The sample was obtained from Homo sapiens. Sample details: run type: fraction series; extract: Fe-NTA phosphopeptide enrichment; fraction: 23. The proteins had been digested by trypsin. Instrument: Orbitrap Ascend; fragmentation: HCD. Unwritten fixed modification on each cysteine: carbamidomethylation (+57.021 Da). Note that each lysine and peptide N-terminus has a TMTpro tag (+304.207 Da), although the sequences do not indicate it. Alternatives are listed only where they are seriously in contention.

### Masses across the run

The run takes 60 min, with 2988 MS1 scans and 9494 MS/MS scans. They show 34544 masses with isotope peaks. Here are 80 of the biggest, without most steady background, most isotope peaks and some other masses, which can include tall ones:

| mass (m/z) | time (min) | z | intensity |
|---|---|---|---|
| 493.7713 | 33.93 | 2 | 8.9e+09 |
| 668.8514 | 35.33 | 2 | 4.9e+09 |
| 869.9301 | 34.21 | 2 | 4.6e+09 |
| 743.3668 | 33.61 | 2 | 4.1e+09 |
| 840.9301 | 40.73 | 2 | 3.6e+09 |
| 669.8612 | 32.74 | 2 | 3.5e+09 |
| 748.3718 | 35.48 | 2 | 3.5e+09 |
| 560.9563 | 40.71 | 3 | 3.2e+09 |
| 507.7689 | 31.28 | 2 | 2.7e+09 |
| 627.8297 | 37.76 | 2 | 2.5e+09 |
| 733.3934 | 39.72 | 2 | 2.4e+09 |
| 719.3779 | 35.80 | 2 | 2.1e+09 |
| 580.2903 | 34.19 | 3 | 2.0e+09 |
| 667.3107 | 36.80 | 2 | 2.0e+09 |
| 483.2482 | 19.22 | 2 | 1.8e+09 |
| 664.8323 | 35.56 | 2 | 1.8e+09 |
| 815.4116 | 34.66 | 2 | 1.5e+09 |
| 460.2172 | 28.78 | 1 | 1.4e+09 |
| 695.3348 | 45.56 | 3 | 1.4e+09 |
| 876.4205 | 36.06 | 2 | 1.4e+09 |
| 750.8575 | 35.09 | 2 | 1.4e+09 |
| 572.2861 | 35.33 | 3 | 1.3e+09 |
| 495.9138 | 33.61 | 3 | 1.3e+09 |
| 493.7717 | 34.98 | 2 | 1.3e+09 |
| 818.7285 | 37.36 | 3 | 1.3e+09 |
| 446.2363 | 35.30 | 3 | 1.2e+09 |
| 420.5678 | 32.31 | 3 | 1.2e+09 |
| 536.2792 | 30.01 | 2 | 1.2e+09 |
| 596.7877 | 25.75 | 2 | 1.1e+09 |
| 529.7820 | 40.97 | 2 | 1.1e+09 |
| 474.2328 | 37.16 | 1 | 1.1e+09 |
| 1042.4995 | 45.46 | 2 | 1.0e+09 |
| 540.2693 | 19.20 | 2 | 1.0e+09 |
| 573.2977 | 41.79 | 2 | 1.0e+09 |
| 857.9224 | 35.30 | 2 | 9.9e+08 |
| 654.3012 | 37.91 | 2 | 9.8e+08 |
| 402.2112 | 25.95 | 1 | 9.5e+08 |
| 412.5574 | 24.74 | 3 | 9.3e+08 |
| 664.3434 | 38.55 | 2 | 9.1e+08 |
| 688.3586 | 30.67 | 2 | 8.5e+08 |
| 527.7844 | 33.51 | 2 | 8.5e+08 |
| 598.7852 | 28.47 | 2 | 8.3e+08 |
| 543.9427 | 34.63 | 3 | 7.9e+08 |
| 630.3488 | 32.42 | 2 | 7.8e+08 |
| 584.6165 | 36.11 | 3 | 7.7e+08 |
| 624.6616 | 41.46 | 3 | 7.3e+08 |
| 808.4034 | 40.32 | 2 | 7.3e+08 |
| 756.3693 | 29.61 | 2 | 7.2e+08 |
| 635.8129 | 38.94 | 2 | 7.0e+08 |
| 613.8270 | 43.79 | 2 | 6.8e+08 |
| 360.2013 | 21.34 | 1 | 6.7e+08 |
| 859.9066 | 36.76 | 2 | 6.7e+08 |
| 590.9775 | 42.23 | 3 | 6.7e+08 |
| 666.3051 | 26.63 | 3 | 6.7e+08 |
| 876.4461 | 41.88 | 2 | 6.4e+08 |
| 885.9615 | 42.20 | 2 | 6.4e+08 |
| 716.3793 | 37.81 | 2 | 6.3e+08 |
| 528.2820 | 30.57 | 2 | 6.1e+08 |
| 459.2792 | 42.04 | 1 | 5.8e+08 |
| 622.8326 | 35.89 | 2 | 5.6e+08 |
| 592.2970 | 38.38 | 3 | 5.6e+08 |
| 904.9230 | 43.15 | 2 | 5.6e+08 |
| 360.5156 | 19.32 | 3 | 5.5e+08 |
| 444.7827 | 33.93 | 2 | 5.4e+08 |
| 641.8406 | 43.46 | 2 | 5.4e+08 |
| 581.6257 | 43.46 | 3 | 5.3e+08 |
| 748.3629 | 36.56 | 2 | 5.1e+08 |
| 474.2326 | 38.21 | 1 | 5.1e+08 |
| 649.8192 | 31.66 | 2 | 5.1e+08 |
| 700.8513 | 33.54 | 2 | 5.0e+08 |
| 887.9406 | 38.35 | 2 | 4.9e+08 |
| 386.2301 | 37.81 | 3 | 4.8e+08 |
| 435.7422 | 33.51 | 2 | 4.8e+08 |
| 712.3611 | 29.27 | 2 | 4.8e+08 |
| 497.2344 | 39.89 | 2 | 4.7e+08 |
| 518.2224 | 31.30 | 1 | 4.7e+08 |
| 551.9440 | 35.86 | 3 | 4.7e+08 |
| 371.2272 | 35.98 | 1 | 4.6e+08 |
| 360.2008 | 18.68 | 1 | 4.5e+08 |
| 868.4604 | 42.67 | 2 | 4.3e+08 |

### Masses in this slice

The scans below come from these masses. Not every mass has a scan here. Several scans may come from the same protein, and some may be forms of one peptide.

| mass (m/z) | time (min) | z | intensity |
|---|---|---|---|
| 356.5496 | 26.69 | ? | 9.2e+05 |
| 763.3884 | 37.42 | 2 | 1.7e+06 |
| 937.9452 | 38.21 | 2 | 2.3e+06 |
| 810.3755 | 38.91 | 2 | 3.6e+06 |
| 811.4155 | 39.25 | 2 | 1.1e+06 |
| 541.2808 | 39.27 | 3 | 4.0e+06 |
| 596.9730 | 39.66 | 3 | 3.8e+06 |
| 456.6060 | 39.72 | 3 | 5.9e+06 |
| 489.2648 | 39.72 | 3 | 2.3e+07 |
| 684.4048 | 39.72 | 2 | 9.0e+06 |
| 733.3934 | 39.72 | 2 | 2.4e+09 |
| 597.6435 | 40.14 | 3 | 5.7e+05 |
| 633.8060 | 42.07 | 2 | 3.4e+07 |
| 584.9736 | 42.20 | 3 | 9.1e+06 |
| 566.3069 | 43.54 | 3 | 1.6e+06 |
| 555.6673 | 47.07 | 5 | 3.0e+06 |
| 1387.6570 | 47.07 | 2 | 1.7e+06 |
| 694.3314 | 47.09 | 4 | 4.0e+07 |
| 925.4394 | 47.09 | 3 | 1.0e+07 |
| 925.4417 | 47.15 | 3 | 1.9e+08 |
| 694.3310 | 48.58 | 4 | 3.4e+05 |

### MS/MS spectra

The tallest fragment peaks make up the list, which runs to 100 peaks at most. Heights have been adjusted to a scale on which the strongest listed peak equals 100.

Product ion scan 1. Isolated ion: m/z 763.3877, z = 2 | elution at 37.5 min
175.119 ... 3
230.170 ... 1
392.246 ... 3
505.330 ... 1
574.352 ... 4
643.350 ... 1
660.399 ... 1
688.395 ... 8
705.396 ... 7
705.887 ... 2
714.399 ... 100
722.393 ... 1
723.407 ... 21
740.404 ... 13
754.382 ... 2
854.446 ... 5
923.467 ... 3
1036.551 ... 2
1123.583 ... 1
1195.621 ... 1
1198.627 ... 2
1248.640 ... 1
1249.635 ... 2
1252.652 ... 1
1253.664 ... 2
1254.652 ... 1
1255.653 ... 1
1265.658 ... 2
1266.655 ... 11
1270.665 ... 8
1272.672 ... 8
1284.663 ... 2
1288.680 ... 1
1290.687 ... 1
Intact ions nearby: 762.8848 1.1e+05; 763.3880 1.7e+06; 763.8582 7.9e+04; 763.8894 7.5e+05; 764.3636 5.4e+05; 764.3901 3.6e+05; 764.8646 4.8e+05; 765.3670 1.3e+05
What each peak is: y1+ +R (175.119) | y6+ (643.350) | y7+ +P (740.404) | y8+ +N (854.446) | b1+ +S (392.246) | b2+ +I (505.330) | y7-H2O+ (722.393) | y9-H3PO4+ (923.467) | y10-H3PO4+ (1036.551) | b3-H3PO4+ (574.352) | b4-H3PO4+ (688.395) | p-H3PO4++ (714.399) | p-H2O++ (754.382)
Assignment: SIS[+79.9663]NPPGSNLR
Estimated confidence: 99%
From: Serine/threonine-protein kinase WNK1 (WNK1, Q9H4A3)

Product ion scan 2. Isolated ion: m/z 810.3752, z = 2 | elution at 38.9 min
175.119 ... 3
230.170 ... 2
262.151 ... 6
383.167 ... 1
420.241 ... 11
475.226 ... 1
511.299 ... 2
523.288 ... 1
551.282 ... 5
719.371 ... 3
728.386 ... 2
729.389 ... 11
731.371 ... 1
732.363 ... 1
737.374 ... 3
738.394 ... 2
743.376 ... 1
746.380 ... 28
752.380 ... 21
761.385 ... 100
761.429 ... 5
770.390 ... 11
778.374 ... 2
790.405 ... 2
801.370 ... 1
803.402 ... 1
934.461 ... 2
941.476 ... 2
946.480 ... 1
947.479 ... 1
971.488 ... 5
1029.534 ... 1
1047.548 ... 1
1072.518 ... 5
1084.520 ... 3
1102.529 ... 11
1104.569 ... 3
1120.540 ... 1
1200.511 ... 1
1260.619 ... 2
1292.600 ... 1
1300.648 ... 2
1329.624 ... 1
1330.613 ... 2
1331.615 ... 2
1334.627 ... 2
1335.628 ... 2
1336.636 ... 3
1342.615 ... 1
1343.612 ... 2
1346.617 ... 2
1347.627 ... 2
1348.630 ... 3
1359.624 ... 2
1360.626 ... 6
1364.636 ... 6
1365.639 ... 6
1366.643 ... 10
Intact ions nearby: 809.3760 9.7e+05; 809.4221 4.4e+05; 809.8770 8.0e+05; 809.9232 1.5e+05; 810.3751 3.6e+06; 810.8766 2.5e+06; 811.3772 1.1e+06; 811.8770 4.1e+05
What each peak is: y1+ +R (175.119) | y2+ +S (262.151) | y12+ (1200.511) | b1+ +D (420.241) | b2+ +M (551.282) | b4+ +PA (719.371) | b5+ +A (790.405) | b7+ +GS (934.461) | b8+ +L (1047.548) | b9+ +G (1104.569) | y5-H3PO4+ (475.226) | y8-H3PO4+ (732.363) | y9-H3PO4+ (803.402) | y11-H3PO4+ (971.488) | y12-H3PO4+ (1102.529) | b8-H2O+ (1029.534) | b11-H3PO4+ (1260.619) | a2+ (523.288) | p-H3PO4++ (761.385) | p-H2O++ (801.370)
Assignment: DMPAAGSLGSS[+79.9663]SR
Estimated confidence: 60%
Not ruled out: DMPAAGSLGS[+79.9663]SSR, probability 35%
From: Protocadherin Fat 1 (FAT1, Q14517)

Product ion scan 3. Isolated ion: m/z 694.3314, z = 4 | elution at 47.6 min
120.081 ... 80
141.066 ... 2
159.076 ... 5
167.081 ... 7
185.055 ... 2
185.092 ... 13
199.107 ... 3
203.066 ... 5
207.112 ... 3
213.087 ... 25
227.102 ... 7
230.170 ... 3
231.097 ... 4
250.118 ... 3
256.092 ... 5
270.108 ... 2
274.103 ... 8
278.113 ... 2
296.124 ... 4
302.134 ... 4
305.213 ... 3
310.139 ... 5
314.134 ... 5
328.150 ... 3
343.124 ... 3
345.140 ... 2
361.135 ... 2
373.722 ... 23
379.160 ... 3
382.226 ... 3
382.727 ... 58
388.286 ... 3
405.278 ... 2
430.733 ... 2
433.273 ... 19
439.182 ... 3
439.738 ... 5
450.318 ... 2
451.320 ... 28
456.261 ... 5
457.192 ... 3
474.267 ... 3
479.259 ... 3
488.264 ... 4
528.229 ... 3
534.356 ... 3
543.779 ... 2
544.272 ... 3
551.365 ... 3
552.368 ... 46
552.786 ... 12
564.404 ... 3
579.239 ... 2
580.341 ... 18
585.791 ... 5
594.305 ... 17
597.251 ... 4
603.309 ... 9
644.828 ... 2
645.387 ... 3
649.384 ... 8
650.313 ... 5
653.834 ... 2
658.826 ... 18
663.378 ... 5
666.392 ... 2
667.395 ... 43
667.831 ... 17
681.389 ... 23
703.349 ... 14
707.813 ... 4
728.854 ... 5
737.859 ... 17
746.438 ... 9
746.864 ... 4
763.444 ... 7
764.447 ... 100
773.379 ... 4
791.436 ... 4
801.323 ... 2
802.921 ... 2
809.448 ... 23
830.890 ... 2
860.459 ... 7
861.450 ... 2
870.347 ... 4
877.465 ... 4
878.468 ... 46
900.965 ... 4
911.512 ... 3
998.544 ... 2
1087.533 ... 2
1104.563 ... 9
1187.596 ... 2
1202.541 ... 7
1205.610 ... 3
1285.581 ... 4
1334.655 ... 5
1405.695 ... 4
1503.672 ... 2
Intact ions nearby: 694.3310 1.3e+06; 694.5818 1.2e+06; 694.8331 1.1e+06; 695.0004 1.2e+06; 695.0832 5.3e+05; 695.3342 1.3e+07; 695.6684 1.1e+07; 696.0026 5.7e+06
What each peak is: y1+ +K (451.320) | y2+ +T (552.368) | y3+ +D (667.395) | y4+ +P (764.447) | y4++ (382.727) | y5+ +F (911.512) | y5++ (456.261) | y6+ +S (998.544) | b1+ +Q (433.273) | b2+ +F (580.341) | b3+ +T (681.389) | b4+ +Q (809.448) | b7+ +S[+79.9663]PE (1202.541) | b10+ +TEA (1503.672) | y2-H2O+ (534.356) | y3-H2O+ (649.384) | y4-H2O+ (746.438) | y4-H2O++ (373.722) | b3-H2O+ (663.378) | b4-H2O+ (791.436) | b5-H3PO4+ (878.468) | b7-H3PO4+ (1104.563) | b8-H3PO4+ (1205.610) | b8-H2O+ (1285.581) | b9-H3PO4+ (1334.655) | b10-H3PO4+ (1405.695) | a1+ (405.278) | AS-H2O internal (141.066) | AS internal (159.076) | DS-H2O internal (185.055) | PD-CO internal (185.092) | PE-CO internal (199.107) | DS internal (203.066) | PD internal (213.087) | PE internal (227.102) | ET internal (231.097) | SAD-H2O internal (256.092) | SAD internal (274.103) | PDT-H2O internal (296.124) | TEA internal (302.134) | PET-H2O internal (310.139) | PDT internal (314.134) | PET internal (328.150) | ASAD internal (345.140) | SADS internal (361.135) | PETE internal (457.192) | PETEA internal (528.229) | F immonium (120.081) | intact tag (305.213)
Assignment: QFTQS[+79.9663]PETEASADSFPDTK
Estimated confidence: 99%
From: Synemin (SYNM, O15061)

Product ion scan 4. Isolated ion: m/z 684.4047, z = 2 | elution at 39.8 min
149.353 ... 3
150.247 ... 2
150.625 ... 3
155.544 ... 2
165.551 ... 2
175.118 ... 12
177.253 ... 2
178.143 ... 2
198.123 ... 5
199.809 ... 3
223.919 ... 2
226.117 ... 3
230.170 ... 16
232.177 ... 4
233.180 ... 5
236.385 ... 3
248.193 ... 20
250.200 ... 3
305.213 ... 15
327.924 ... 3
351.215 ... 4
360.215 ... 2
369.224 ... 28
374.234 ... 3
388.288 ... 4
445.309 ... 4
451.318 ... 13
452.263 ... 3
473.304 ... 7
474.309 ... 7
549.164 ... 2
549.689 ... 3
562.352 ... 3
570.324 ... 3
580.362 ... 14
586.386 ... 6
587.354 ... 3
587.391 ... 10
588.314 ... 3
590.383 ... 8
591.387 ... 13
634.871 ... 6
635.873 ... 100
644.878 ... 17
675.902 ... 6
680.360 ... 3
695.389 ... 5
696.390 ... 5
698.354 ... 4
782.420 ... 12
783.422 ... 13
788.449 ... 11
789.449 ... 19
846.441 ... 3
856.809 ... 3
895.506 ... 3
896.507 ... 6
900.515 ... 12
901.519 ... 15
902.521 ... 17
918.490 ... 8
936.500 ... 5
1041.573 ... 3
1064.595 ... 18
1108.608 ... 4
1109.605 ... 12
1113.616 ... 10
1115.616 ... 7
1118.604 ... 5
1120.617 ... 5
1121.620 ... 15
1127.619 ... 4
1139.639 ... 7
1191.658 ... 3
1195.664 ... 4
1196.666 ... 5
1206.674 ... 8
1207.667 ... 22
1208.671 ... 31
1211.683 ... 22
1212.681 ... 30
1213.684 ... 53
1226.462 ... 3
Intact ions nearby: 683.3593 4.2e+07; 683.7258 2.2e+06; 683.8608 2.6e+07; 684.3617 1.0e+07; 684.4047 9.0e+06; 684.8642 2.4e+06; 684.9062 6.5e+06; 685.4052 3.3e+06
What each peak is: y1+ +K (451.318) | y2+ +E (580.362) | y3+ +D (695.389) | y4+ +S (782.420) | y5+ +I (895.506) | b1+ +S[-18.0106] (374.234) | b2+ +V (473.304) | b3+ +I (586.386) | b5+ +SD (788.449) | y2-H2O+ (562.352) | a2+ (445.309) | intact tag (305.213)
Assignment: S[-18.0106]VISDEK
Estimated confidence: 40%
From: Synemin (SYNM, O15061), if the peptide is right

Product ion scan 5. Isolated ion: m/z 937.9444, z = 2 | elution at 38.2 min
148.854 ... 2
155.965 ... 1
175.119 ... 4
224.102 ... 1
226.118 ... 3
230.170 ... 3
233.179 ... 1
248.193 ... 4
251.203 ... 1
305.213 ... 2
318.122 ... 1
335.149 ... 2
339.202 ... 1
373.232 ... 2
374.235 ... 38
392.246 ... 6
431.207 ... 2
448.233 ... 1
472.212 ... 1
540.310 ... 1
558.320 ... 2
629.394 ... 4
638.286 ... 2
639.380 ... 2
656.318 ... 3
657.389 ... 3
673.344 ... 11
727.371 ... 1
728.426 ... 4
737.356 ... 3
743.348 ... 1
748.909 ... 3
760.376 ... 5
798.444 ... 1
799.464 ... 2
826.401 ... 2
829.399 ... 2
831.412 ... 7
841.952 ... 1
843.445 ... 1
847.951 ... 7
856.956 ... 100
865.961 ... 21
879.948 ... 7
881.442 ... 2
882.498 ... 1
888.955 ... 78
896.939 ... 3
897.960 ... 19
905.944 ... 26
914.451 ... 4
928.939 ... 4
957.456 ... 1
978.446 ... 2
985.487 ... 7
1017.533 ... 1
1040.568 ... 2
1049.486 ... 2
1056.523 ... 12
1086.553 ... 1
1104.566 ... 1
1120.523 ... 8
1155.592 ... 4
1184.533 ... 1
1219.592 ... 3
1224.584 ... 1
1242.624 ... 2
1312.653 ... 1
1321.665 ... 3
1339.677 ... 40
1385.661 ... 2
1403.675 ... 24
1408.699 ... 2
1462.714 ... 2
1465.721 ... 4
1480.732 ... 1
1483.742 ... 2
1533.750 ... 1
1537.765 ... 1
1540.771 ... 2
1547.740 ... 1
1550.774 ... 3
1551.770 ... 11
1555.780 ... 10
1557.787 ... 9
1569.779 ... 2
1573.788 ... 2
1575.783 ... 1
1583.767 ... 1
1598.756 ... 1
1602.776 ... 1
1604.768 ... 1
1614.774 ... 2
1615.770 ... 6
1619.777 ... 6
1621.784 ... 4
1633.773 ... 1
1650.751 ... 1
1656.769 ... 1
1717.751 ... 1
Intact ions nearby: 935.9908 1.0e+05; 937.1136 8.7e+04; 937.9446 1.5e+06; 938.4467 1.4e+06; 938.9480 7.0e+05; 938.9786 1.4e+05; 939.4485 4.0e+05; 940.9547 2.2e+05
What each peak is: y1+ +R (175.119) | y2+ +C (335.149) | y3+ +L (448.233) | y5+ +PQ (673.344) | y6+ +S (760.376) | y7+ +A (831.412) | y8+ +M[+15.9949] (978.446) | y9+ +A (1049.486) | y10+ +A (1120.523) | y11+ +V (1219.592) | y13+ +PS (1403.675) | b1+ +S[+79.9663] (472.212) | b5+ (826.401) | y2-NH3+ (318.122) | y3-NH3+ (431.207) | y5-NH3+ (656.318) | y6-NH3+ (743.348) | y8-CH4SO+ (914.451) | y9-CH4SO+ (985.487) | y10-CH4SO+ (1056.523) | y11-CH4SO+ (1155.592) | y12-CH4SO+ (1242.624) | y13-CH4SO+ (1339.677) | y13-H2O+ (1385.661) | b3-H3PO4+ (558.320) | b3-H2O+ (638.286) | b4-H3PO4+ (657.389) | b4-H2O+ (737.356) | b5-H3PO4+ (728.426) | b6-H3PO4+ (799.464) | b8-H3PO4+ (1017.533) | b9-H3PO4+ (1104.566) | b9-H2O+ (1184.533) | p-H3PO4++ (888.955) | p-CH4SO++ (905.944) | p-H2O++ (928.939) | PQL internal (339.202) | intact tag (305.213)
Assignment: S[+79.9663]PSVAAM[+15.9949]ASPQLCR
Estimated confidence: 99%
From: Isoform 2 of 3-mercaptopyruvate sulfurtransferase (MPST, P25325-2)

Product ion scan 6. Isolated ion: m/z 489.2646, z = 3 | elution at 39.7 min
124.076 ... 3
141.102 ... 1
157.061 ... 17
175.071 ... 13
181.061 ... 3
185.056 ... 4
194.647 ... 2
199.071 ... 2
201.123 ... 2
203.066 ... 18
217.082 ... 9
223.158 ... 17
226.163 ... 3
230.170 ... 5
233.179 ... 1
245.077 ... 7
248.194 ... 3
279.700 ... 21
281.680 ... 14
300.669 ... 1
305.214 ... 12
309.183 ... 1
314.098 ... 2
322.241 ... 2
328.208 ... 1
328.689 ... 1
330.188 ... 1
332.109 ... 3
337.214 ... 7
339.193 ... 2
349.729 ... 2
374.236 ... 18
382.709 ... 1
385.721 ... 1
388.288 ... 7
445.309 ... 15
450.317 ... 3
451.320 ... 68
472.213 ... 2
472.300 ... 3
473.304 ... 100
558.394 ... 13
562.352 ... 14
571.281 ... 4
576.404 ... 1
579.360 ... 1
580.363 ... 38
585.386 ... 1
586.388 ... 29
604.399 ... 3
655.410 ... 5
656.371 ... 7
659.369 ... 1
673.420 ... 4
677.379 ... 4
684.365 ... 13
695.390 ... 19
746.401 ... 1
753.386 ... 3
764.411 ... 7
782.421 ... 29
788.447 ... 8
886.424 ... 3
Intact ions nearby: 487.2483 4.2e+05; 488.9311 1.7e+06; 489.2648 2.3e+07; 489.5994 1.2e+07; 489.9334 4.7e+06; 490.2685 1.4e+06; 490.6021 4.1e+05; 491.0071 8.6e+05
What each peak is: y1+ +K (451.320) | y1++ (226.163) | y2+ +E (580.363) | y3+ +D (695.390) | y4+ +S (782.421) | b1+ +S[+79.9663] (472.213) | b2+ +V (571.281) | b3+ +I (684.365) | b5+ +SD (886.424) | y2-H2O+ (562.352) | y2-H2O++ (281.680) | y3-H2O+ (677.379) | y3-H2O++ (339.193) | y4-H2O+ (764.411) | y4-H2O++ (382.709) | b2-H3PO4+ (473.304) | b3-H3PO4+ (586.388) | b4-H3PO4+ (673.420) | b4-H2O+ (753.386) | b5-H3PO4+ (788.447) | a3+ (656.371) | SD-CO internal (175.071) | SD-H2O internal (185.056) | IS internal (201.123) | SD internal (203.066) | DE-CO internal (217.082) | DE internal (245.077) | SDE-H2O internal (314.098) | SDE internal (332.109) | intact tag (305.214)
Assignment: S[+79.9663]VISDEK
Estimated confidence: 99%
From: Synemin (SYNM, O15061)

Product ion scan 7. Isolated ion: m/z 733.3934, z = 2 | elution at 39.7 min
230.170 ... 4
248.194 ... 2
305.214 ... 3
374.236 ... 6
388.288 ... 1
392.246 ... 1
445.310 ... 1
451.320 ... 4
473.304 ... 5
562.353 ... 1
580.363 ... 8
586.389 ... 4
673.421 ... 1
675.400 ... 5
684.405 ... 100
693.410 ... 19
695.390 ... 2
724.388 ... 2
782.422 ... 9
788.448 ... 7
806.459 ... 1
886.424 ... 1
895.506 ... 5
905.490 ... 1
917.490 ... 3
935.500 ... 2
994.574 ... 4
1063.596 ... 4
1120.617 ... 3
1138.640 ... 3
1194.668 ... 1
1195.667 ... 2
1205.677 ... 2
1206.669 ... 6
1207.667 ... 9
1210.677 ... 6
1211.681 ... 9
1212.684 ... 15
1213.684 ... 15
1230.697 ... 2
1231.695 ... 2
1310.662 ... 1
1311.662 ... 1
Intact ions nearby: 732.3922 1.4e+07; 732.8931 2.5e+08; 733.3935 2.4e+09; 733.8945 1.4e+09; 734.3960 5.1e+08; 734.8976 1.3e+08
The same neutral mass as scan 6, at another charge and at about the same time. Shared peaks include that scan's b5+, y1+, y2+, y3+ and y4+.
What each peak is: y1+ +K (451.320) | y2+ +E (580.363) | y3+ +D (695.390) | y4+ +S (782.422) | y5+ +I (895.506) | y6+ +V (994.574) | b5+ (886.424) | y2-H2O+ (562.353) | b2-H3PO4+ (473.304) | b3-H3PO4+ (586.389) | b4-H3PO4+ (673.421) | b5-H3PO4+ (788.448) | b6-H3PO4+ (917.490) | p-H3PO4++ (684.405) | p-H2O++ (724.388) | intact tag (305.214)
Assignment: S[+79.9663]VISDEK
Estimated confidence: 99%
From: Synemin (SYNM, O15061)

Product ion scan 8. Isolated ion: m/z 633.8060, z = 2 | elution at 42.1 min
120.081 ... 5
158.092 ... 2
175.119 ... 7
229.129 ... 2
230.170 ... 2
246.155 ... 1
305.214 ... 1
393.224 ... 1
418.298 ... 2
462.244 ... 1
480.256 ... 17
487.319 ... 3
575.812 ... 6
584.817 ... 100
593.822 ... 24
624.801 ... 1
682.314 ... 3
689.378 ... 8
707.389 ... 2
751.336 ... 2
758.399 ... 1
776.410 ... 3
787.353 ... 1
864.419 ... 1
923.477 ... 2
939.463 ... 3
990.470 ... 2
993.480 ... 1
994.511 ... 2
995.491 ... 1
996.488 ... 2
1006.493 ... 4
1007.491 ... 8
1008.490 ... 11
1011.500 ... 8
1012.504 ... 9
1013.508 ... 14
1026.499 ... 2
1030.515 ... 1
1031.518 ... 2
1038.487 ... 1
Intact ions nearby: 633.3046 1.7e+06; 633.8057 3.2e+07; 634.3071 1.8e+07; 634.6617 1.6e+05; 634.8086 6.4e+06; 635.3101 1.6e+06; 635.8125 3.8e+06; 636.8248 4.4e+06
What each peak is: y1+ +R (175.119) | y2+ +A (246.155) | y3+ +F (393.224) | y4+ +S (480.256) | y6+ +SD (682.314) | b1+ +L (418.298) | b4+ +S[+79.9663]SD (787.353) | y1-NH3+ (158.092) | y2-NH3+ (229.129) | y4-H2O+ (462.244) | y7-H3PO4+ (751.336) | b2-H3PO4+ (487.319) | b4-H3PO4+ (689.378) | b5-H3PO4+ (776.410) | b6-H3PO4+ (923.477) | b7-H3PO4+ (994.511) | p-H3PO4++ (584.817) | p-H2O++ (624.801) | F immonium (120.081) | intact tag (305.214)
Assignment: LS[+79.9663]SDSFAR
Estimated confidence: 98%
From: Bcl-2-like protein 12 (BCL2L12, Q9HB09)

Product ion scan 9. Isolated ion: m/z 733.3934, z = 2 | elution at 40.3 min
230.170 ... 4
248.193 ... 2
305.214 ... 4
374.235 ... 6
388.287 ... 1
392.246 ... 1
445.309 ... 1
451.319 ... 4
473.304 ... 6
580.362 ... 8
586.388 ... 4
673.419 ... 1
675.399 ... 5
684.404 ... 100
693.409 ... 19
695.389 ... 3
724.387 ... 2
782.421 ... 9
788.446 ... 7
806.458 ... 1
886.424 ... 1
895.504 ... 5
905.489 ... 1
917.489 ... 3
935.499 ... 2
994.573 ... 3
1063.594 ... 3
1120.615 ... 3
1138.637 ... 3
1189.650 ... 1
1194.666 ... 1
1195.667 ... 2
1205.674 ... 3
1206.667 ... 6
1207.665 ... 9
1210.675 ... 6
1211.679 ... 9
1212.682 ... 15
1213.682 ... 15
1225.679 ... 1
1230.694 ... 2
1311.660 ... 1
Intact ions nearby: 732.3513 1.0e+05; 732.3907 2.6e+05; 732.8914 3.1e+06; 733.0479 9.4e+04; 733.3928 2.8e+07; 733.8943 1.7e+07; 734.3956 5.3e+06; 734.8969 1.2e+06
Same precursor as scan 7. Shared peaks include scan 7's b5+, y1+, y2+, y3+, y4+, y5+ and y6+.
What each peak is: y1+ +K (451.319) | y2+ +E (580.362) | y3+ +D (695.389) | y4+ +S (782.421) | y5+ +I (895.504) | y6+ +V (994.573) | b5+ (886.424) | b2-H3PO4+ (473.304) | b3-H3PO4+ (586.388) | b4-H3PO4+ (673.419) | b5-H3PO4+ (788.446) | b6-H3PO4+ (917.489) | p-H3PO4++ (684.404) | p-H2O++ (724.387) | intact tag (305.214)
Assignment: S[+79.9663]VISDEK
Estimated confidence: 99%
From: Synemin (SYNM, O15061)

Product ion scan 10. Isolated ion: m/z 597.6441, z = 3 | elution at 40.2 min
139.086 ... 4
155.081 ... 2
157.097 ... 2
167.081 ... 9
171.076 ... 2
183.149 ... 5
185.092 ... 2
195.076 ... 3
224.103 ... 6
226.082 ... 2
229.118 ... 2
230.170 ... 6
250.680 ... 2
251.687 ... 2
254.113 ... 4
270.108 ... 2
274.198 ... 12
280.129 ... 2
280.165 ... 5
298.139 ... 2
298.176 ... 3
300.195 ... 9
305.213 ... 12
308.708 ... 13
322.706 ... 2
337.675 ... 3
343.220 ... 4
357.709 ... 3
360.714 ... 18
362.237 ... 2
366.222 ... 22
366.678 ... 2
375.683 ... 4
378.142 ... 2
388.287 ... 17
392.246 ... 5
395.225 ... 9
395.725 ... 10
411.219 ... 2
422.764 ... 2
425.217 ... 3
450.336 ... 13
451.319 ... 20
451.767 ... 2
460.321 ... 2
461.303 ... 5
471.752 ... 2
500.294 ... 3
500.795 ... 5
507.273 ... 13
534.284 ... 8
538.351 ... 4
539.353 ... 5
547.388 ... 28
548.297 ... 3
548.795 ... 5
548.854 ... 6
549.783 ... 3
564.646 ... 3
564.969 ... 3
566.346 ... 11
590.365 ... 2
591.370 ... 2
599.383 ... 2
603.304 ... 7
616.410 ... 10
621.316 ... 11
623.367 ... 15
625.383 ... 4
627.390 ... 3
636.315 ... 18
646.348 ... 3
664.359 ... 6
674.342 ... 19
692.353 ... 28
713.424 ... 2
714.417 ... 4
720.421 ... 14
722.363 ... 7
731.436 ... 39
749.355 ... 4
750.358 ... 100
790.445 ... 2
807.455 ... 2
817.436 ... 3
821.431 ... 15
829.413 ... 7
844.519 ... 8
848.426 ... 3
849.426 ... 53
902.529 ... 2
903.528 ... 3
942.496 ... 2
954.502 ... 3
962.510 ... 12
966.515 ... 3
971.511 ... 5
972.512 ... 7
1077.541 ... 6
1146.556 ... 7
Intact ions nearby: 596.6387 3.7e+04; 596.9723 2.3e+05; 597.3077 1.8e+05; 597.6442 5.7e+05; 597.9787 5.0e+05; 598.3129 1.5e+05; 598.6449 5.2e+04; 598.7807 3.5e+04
What each peak is: y1+ +K (451.319) | y2+ +D (566.346) | y3+ +G (623.367) | y4+ +P (720.421) | y4++ (360.714) | b1+ +G (362.237) | b3+ +GD (534.284) | b4+ +S (621.316) | b5+ +A (692.353) | y5-H3PO4++ (395.225) | y6-H3PO4+ (902.529) | y6-H3PO4++ (451.767) | y7-H3PO4++ (500.294) | b4-H2O+ (603.304) | b5-H2O+ (674.342) | b8-H3PO4+ (971.511) | a5+ (664.359) | PGD internal (270.108) | PLS[+79.9663] internal (378.142) | intact tag (305.213) | y5-H3PO4++ isotope (395.725) | y7-H3PO4++ isotope (500.795) | y6-H3PO4+ isotope (903.528) | b8-H3PO4+ isotope (972.512)
Assignment: GGDSAPLS[+79.9663]PGDK as its M+2 isotope
Estimated confidence: 95%
From: Rho guanine nucleotide exchange factor 40 (ARHGEF40, Q8TER5)

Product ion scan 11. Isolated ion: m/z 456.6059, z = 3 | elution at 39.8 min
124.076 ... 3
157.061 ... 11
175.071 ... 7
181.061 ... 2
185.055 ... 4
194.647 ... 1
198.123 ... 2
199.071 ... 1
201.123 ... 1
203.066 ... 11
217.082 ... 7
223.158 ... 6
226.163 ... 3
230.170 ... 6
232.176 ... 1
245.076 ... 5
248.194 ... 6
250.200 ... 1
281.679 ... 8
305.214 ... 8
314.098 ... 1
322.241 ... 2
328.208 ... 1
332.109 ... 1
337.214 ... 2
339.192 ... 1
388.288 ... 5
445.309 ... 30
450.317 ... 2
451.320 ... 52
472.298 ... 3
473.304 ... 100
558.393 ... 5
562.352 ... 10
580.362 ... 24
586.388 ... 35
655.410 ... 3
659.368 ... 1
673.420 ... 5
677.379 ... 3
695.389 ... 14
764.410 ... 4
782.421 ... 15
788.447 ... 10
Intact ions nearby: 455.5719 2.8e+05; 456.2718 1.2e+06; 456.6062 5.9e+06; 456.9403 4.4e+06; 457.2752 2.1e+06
Compared with scan 6, the neutral mass is about 97.98 Da lighter. Shared peaks include scan 6's y1+, y1++, y2+, y3+ and y4+. Shifted by that mass: that scan's b2+ to 473.304, b3+ to 586.388, b5+ to 788.447.
What each peak is: y1+ +K (451.320) | y1++ (226.163) | y2+ +E (580.362) | y3+ +D (695.389) | y4+ +S (782.421) | b2+ +S[-18.0106]V (473.304) | b3+ +I (586.388) | b4+ +S (673.420) | b5+ +D (788.447) | y2-H2O+ (562.352) | y2-H2O++ (281.679) | y3-H2O+ (677.379) | y3-H2O++ (339.192) | y4-H2O+ (764.410) | b4-H2O+ (655.410) | a2+ (445.309) | a3+ (558.393) | SD-CO internal (175.071) | SD-H2O internal (185.055) | IS internal (201.123) | SD internal (203.066) | DE-CO internal (217.082) | DE internal (245.076) | SDE-H2O internal (314.098) | SDE internal (332.109) | intact tag (305.214)
Assignment: S[-18.0106]VISDEK
Estimated confidence: 90%
From: Synemin (SYNM, O15061)

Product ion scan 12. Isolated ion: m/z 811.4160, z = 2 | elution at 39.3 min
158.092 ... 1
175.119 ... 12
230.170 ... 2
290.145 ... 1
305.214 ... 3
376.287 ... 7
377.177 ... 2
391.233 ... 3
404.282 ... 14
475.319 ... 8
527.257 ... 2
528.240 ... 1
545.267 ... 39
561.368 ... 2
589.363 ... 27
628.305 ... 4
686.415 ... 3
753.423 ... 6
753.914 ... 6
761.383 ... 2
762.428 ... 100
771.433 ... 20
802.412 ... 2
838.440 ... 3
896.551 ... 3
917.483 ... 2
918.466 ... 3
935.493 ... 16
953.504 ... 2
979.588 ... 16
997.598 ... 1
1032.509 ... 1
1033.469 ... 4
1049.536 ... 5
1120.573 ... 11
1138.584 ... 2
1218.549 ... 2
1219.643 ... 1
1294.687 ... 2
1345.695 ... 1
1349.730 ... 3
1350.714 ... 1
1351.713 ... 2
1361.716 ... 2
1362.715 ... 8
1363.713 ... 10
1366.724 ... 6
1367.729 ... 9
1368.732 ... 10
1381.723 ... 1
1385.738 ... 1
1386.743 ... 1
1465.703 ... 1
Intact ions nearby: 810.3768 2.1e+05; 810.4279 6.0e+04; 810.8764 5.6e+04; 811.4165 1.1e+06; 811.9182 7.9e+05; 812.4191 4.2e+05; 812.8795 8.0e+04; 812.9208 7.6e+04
What each peak is: y1+ +R (175.119) | y2+ +D (290.145) | y3+ +S (377.177) | y5+ +PA (545.267) | y9+ (1033.469) | y11+ +AN (1218.549) | b1+ +V (404.282) | b2+ +A (475.319) | b3+ +N (589.363) | b4+ +P (686.415) | b6+ +PL (896.551) | y1-NH3+ (158.092) | y5-H2O+ (527.257) | y5-NH3+ (528.240) | y6-H3PO4+ (628.305) | y8-H3PO4+ (838.440) | y9-H3PO4+ (935.493) | y10-H3PO4+ (1049.536) | y11-H3PO4+ (1120.573) | b7-H3PO4+ (979.588) | b11-H3PO4+ (1349.730) | a1+ (376.287) | a3+ (561.368) | p-H3PO4++ (762.428) | p-H2O++ (802.412) | intact tag (305.214)
Assignment: VANPPLT[+79.9663]PASDR
Estimated confidence: 99%
From: Zinc fingers and homeoboxes protein 2 (ZHX2, Q9Y6X8)

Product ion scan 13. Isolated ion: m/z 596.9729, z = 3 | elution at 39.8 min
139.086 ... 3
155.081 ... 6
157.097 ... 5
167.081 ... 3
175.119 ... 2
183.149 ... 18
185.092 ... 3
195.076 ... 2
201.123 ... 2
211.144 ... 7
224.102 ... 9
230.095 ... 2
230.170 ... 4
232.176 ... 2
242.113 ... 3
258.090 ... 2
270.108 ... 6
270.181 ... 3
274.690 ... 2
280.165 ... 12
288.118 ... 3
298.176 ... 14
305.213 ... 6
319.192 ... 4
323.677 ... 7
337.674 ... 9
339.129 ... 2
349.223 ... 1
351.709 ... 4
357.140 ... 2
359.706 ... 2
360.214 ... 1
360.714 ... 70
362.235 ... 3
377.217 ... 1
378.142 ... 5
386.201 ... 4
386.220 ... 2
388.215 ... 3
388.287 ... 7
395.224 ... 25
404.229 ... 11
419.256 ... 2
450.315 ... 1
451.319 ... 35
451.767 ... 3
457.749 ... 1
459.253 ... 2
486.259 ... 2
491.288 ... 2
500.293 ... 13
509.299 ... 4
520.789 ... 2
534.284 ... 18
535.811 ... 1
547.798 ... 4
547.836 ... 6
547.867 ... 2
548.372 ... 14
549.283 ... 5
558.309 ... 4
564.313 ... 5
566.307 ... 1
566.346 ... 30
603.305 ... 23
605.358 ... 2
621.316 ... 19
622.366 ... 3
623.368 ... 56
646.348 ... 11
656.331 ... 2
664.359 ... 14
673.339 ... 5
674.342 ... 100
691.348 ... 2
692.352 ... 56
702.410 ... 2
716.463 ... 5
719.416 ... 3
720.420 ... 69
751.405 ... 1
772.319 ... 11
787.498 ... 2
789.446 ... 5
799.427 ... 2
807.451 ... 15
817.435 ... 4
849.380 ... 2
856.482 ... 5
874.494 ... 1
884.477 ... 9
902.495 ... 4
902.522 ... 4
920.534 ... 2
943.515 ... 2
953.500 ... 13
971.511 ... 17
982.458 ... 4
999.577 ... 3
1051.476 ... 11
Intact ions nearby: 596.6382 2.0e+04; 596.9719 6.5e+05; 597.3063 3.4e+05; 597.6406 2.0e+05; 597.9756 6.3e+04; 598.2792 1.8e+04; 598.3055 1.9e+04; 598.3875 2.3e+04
What each peak is: y1+ +K (451.319) | y2+ +D (566.346) | y3+ +G (623.368) | y4+ +P (720.420) | y4++ (360.714) | y5+ +S (807.451) | y5++ (404.229) | y6+ +L (920.534) | y7++ +P (509.299) | b1+ +G (362.235) | b2+ +G (419.256) | b3+ +D (534.284) | b5+ +S[+79.9663]A (772.319) | b7+ +PL (982.458) | y3-H2O+ (605.358) | y4-H2O+ (702.410) | y4-H2O++ (351.709) | y5-H2O+ (789.446) | y5-H2O++ (395.224) | y6-H2O+ (902.522) | y6-H2O++ (451.767) | y7-H2O+ (999.577) | y7-H2O++ (500.293) | y8-H2O++ (535.811) | b4-H3PO4+ (603.305) | b5-H3PO4+ (674.342) | b7-H3PO4+ (884.477) | b8-H3PO4+ (971.511) | b8-H2O+ (1051.476) | p-H3PO4+++ (564.313) | PG internal (155.081) | SP-CO internal (157.097) | SP-H2O internal (167.081) | PL-CO internal (183.149) | SP internal (185.092) | LS internal (201.123) | PL internal (211.144) | SPG-H2O internal (224.102) | SPG internal (242.113) | PGD internal (270.108) | PLS-H2O internal (280.165) | PLS internal (298.176) | SPGD internal (357.140) | intact tag (305.213)
Assignment: GGDS[+79.9663]APLSPGDK
Estimated confidence: 60%
Not ruled out: GGDSAPLS[+79.9663]PGDK, probability 40%
From: Rho guanine nucleotide exchange factor 40 (ARHGEF40, Q8TER5)

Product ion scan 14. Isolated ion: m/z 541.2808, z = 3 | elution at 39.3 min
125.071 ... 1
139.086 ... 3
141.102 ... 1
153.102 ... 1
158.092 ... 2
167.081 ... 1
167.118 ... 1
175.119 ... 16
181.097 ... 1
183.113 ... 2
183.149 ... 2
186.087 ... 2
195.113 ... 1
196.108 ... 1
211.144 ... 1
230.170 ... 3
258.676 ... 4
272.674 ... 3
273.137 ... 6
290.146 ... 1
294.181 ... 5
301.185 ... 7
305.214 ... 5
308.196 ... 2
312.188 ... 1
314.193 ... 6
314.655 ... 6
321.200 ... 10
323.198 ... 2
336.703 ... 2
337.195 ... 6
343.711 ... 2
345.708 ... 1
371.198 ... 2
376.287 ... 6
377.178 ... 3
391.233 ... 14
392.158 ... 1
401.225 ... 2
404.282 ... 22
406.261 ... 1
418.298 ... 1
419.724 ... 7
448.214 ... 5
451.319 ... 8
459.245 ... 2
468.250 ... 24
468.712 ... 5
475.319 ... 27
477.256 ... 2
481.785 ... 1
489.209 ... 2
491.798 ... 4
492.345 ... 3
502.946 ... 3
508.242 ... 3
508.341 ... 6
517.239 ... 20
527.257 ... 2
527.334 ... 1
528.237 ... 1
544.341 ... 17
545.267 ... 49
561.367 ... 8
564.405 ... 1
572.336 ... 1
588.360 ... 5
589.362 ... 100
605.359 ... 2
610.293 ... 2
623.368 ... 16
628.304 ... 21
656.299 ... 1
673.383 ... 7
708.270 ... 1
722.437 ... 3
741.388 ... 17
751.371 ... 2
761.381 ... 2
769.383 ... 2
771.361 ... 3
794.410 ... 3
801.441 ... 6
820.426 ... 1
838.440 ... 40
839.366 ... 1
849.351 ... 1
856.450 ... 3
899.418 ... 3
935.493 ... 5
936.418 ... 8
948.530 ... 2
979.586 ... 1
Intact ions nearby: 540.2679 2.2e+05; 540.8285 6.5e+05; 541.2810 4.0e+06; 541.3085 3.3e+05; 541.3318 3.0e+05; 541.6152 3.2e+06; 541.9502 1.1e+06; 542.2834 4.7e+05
Same neutral mass as scan 12, at another charge and at about the same time. The peaks in common include scan 12's b1+, b2+, b3+, y1+, y2+, y3+ and y5+.
What each peak is: y1+ +R (175.119) | y2+ +D (290.146) | y3+ +S (377.178) | y4+ +A (448.214) | y5+ +P (545.267) | y5++ (273.137) | y7+ +LT[+79.9663] (839.366) | y8+ +P (936.418) | y8++ (468.712) | y9++ +P (517.239) | b1+ +V (404.282) | b2+ +A (475.319) | b3+ +N (589.362) | y1-NH3+ (158.092) | y5-H2O+ (527.257) | y5-NH3+ (528.237) | y6-H3PO4+ (628.304) | y6-H2O+ (708.270) | y6-H3PO4++ (314.655) | y7-H3PO4+ (741.388) | y7-H3PO4++ (371.198) | y8-H3PO4+ (838.440) | y8-H3PO4++ (419.724) | y9-H3PO4+ (935.493) | y9-H3PO4++ (468.250) | b3-NH3+ (572.336) | b7-H3PO4+ (979.586) | a1+ (376.287) | a3+ (561.367) | PP-CO internal (167.118) | PL-CO internal (183.149) | AN internal (186.087) | PP internal (195.113) | PL internal (211.144) | PPL internal (308.196) | PLT[+79.9663] internal (392.158) | PPLT[+79.9663] internal (489.209) | intact tag (305.214)
Assignment: VANPPLT[+79.9663]PASDR
Estimated confidence: 99%
From: Zinc fingers and homeoboxes protein 2 (ZHX2, Q9Y6X8)

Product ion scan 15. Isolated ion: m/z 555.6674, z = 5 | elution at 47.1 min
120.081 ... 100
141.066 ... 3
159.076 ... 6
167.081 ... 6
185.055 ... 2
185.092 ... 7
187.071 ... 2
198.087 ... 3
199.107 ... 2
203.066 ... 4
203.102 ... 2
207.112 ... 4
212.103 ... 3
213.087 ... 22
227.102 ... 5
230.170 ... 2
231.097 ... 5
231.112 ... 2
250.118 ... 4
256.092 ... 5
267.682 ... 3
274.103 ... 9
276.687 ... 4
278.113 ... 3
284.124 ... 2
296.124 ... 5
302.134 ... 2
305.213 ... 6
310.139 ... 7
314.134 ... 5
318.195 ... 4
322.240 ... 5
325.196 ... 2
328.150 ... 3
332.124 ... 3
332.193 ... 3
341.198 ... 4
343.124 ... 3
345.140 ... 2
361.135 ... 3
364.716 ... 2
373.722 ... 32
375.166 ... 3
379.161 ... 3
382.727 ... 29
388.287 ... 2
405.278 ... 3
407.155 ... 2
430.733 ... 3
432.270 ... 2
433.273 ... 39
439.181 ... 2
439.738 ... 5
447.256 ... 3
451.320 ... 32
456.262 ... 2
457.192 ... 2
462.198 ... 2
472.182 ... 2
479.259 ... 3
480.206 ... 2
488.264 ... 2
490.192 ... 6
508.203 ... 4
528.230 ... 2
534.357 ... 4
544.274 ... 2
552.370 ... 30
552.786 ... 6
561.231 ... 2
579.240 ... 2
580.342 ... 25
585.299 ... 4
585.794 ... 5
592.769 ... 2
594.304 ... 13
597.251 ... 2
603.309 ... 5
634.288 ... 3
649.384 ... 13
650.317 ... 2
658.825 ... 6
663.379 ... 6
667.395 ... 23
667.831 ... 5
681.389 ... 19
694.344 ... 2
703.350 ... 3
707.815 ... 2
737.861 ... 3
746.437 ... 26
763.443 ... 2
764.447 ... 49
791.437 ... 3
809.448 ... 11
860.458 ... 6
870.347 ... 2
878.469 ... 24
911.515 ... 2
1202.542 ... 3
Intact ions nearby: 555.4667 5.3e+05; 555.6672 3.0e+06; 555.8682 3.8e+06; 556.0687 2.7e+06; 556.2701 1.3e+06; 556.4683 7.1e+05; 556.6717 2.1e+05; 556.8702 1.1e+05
The same neutral mass as scan 3, in a different charge state. Recurring here: scan 3's b7+, y1+, y2+, y3+, y4+, y4++, y5+ and y5++.
What each peak is: y1+ +K (451.320) | y2+ +T (552.370) | y2++ (276.687) | y3+ +D (667.395) | y4+ +P (764.447) | y4++ (382.727) | y5+ +F (911.515) | y5++ (456.262) | b1+ +Q (433.273) | b2+ +F (580.342) | b3+ +T (681.389) | b4+ +Q (809.448) | b7+ +S[+79.9663]PE (1202.542) | y2-H2O+ (534.357) | y2-H2O++ (267.682) | y3-H2O+ (649.384) | y3-H2O++ (325.196) | y4-H2O+ (746.437) | y4-H2O++ (373.722) | y5-H2O++ (447.256) | b3-H2O+ (663.379) | b4-H2O+ (791.437) | b5-H3PO4+ (878.469) | a1+ (405.278) | AS-H2O internal (141.066) | AS internal (159.076) | DS-H2O internal (185.055) | PD-CO internal (185.092) | AD internal (187.071) | PE-CO internal (199.107) | DS internal (203.066) | ET-CO internal (203.102) | PD internal (213.087) | PE internal (227.102) | ET internal (231.097) | SAD-H2O internal (256.092) | SAD internal (274.103) | TEA-H2O internal (284.124) | PDT-H2O internal (296.124) | TEA internal (302.134) | PET-H2O internal (310.139) | PDT internal (314.134) | PET internal (328.150) | ASAD internal (345.140) | SADS internal (361.135) | PETE internal (457.192) | PETEA internal (528.230) | F immonium (120.081) | intact tag (305.213)
Assignment: QFTQS[+79.9663]PETEASADSFPDTK
Estimated confidence: 99%
From: Synemin (SYNM, O15061)

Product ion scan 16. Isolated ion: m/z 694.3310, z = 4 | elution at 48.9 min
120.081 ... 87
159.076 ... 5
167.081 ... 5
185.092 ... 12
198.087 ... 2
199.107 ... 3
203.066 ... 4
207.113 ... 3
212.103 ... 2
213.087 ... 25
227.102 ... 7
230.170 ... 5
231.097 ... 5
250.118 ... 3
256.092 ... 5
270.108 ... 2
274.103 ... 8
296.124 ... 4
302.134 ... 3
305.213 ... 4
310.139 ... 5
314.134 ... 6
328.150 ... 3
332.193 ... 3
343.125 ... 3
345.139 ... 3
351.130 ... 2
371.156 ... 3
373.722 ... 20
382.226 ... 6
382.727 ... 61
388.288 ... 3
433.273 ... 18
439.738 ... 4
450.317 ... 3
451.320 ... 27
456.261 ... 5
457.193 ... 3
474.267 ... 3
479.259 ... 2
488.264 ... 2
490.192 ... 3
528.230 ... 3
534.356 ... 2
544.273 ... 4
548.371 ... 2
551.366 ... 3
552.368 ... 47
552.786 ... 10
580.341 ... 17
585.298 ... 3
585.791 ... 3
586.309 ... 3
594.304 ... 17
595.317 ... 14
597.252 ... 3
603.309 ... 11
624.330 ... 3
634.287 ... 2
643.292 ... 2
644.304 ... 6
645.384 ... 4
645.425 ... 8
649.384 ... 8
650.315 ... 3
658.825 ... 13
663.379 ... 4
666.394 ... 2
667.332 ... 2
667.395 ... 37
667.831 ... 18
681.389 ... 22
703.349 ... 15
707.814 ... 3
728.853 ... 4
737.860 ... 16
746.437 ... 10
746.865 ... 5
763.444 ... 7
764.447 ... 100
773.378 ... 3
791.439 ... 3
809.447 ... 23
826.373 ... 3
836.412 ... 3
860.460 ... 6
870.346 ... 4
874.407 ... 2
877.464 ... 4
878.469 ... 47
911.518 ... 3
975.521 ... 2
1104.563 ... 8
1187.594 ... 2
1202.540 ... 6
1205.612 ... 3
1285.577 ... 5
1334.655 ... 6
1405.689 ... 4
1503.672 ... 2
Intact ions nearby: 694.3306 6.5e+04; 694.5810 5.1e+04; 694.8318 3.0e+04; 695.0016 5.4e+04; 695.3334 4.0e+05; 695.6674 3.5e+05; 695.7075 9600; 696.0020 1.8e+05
Same precursor as scan 3. The peaks in common include that scan's b10+, y1+, y2+, y3+, y4+, y4++, y5+ and y5++.
What each peak is: y1+ +K (451.320) | y2+ +T (552.368) | y3+ +D (667.395) | y4+ +P (764.447) | y4++ (382.727) | y5+ +F (911.518) | y5++ (456.261) | b1+ +Q (433.273) | b2+ +F (580.341) | b3+ +T (681.389) | b4+ +Q (809.447) | b7+ +S[+79.9663]PE (1202.540) | b10+ +TEA (1503.672) | y2-H2O+ (534.356) | y3-H2O+ (649.384) | y4-H2O+ (746.437) | y4-H2O++ (373.722) | b3-H2O+ (663.379) | b4-H2O+ (791.439) | b5-H3PO4+ (878.469) | b6-H3PO4+ (975.521) | b7-H3PO4+ (1104.563) | b8-H3PO4+ (1205.612) | b8-H2O+ (1285.577) | b9-H3PO4+ (1334.655) | b10-H3PO4+ (1405.689) | AS internal (159.076) | PD-CO internal (185.092) | PE-CO internal (199.107) | DS internal (203.066) | PD internal (213.087) | PE internal (227.102) | ET internal (231.097) | SAD-H2O internal (256.092) | SAD internal (274.103) | PDT-H2O internal (296.124) | TEA internal (302.134) | PET-H2O internal (310.139) | PDT internal (314.134) | PET internal (328.150) | ASAD internal (345.139) | PETE internal (457.193) | PETEA internal (528.230) | F immonium (120.081) | intact tag (305.213)
Assignment: QFTQS[+79.9663]PETEASADSFPDTK
Estimated confidence: 99%
From: Synemin (SYNM, O15061)

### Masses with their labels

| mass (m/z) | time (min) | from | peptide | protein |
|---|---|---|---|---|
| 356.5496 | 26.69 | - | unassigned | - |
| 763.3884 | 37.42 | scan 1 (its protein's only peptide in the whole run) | SIS[+79.9663]NPPGSNLR | WNK1 (rests on one peptide) |
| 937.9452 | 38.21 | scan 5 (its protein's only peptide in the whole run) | S[+79.9663]PSVAAM[+15.9949]ASPQLCR | MPST (rests on one peptide) |
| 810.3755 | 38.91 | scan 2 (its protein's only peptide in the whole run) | DMPAAGSLGSS[+79.9663]SR (site uncertain) | FAT1 (rests on one peptide) |
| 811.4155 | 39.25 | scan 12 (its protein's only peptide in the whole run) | VANPPLT[+79.9663]PASDR | ZHX2 (rests on one peptide) |
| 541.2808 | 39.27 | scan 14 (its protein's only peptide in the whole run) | VANPPLT[+79.9663]PASDR | ZHX2 (rests on one peptide) |
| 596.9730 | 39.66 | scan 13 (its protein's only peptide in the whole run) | GGDS[+79.9663]APLSPGDK (site uncertain) | ARHGEF40 (rests on one peptide) |
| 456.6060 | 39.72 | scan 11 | S[-18.0106]VISDEK | SYNM |
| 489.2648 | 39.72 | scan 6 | S[+79.9663]VISDEK | SYNM |
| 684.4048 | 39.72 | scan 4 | S[-18.0106]VISDEK (only a guess) | SYNM, if the peptide is right |
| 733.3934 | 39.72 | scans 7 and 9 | S[+79.9663]VISDEK | SYNM |
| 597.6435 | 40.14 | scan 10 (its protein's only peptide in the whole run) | GGDSAPLS[+79.9663]PGDK as its M+2 isotope | ARHGEF40 (rests on one peptide) |
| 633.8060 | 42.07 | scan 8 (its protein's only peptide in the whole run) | LS[+79.9663]SDSFAR | BCL2L12 (rests on one peptide) |
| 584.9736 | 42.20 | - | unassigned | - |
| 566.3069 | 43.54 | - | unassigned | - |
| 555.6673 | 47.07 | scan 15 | QFTQS[+79.9663]PETEASADSFPDTK | SYNM |
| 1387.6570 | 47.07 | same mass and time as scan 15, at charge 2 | QFTQS[+79.9663]PETEASADSFPDTK | SYNM |
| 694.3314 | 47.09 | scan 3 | QFTQS[+79.9663]PETEASADSFPDTK | SYNM |
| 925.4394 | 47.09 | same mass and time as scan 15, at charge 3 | QFTQS[+79.9663]PETEASADSFPDTK | SYNM |
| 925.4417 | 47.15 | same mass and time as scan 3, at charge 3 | QFTQS[+79.9663]PETEASADSFPDTK | SYNM |
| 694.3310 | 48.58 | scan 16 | QFTQS[+79.9663]PETEASADSFPDTK | SYNM |

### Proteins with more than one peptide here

- Scans 3, 6, 7, 9, 11, 15 and 16: 2 peptides of Synemin (SYNM, O15061). These scans cover residues 649-667 and 1540-1546 of its 1565 residues. Scan 4 may belong here too.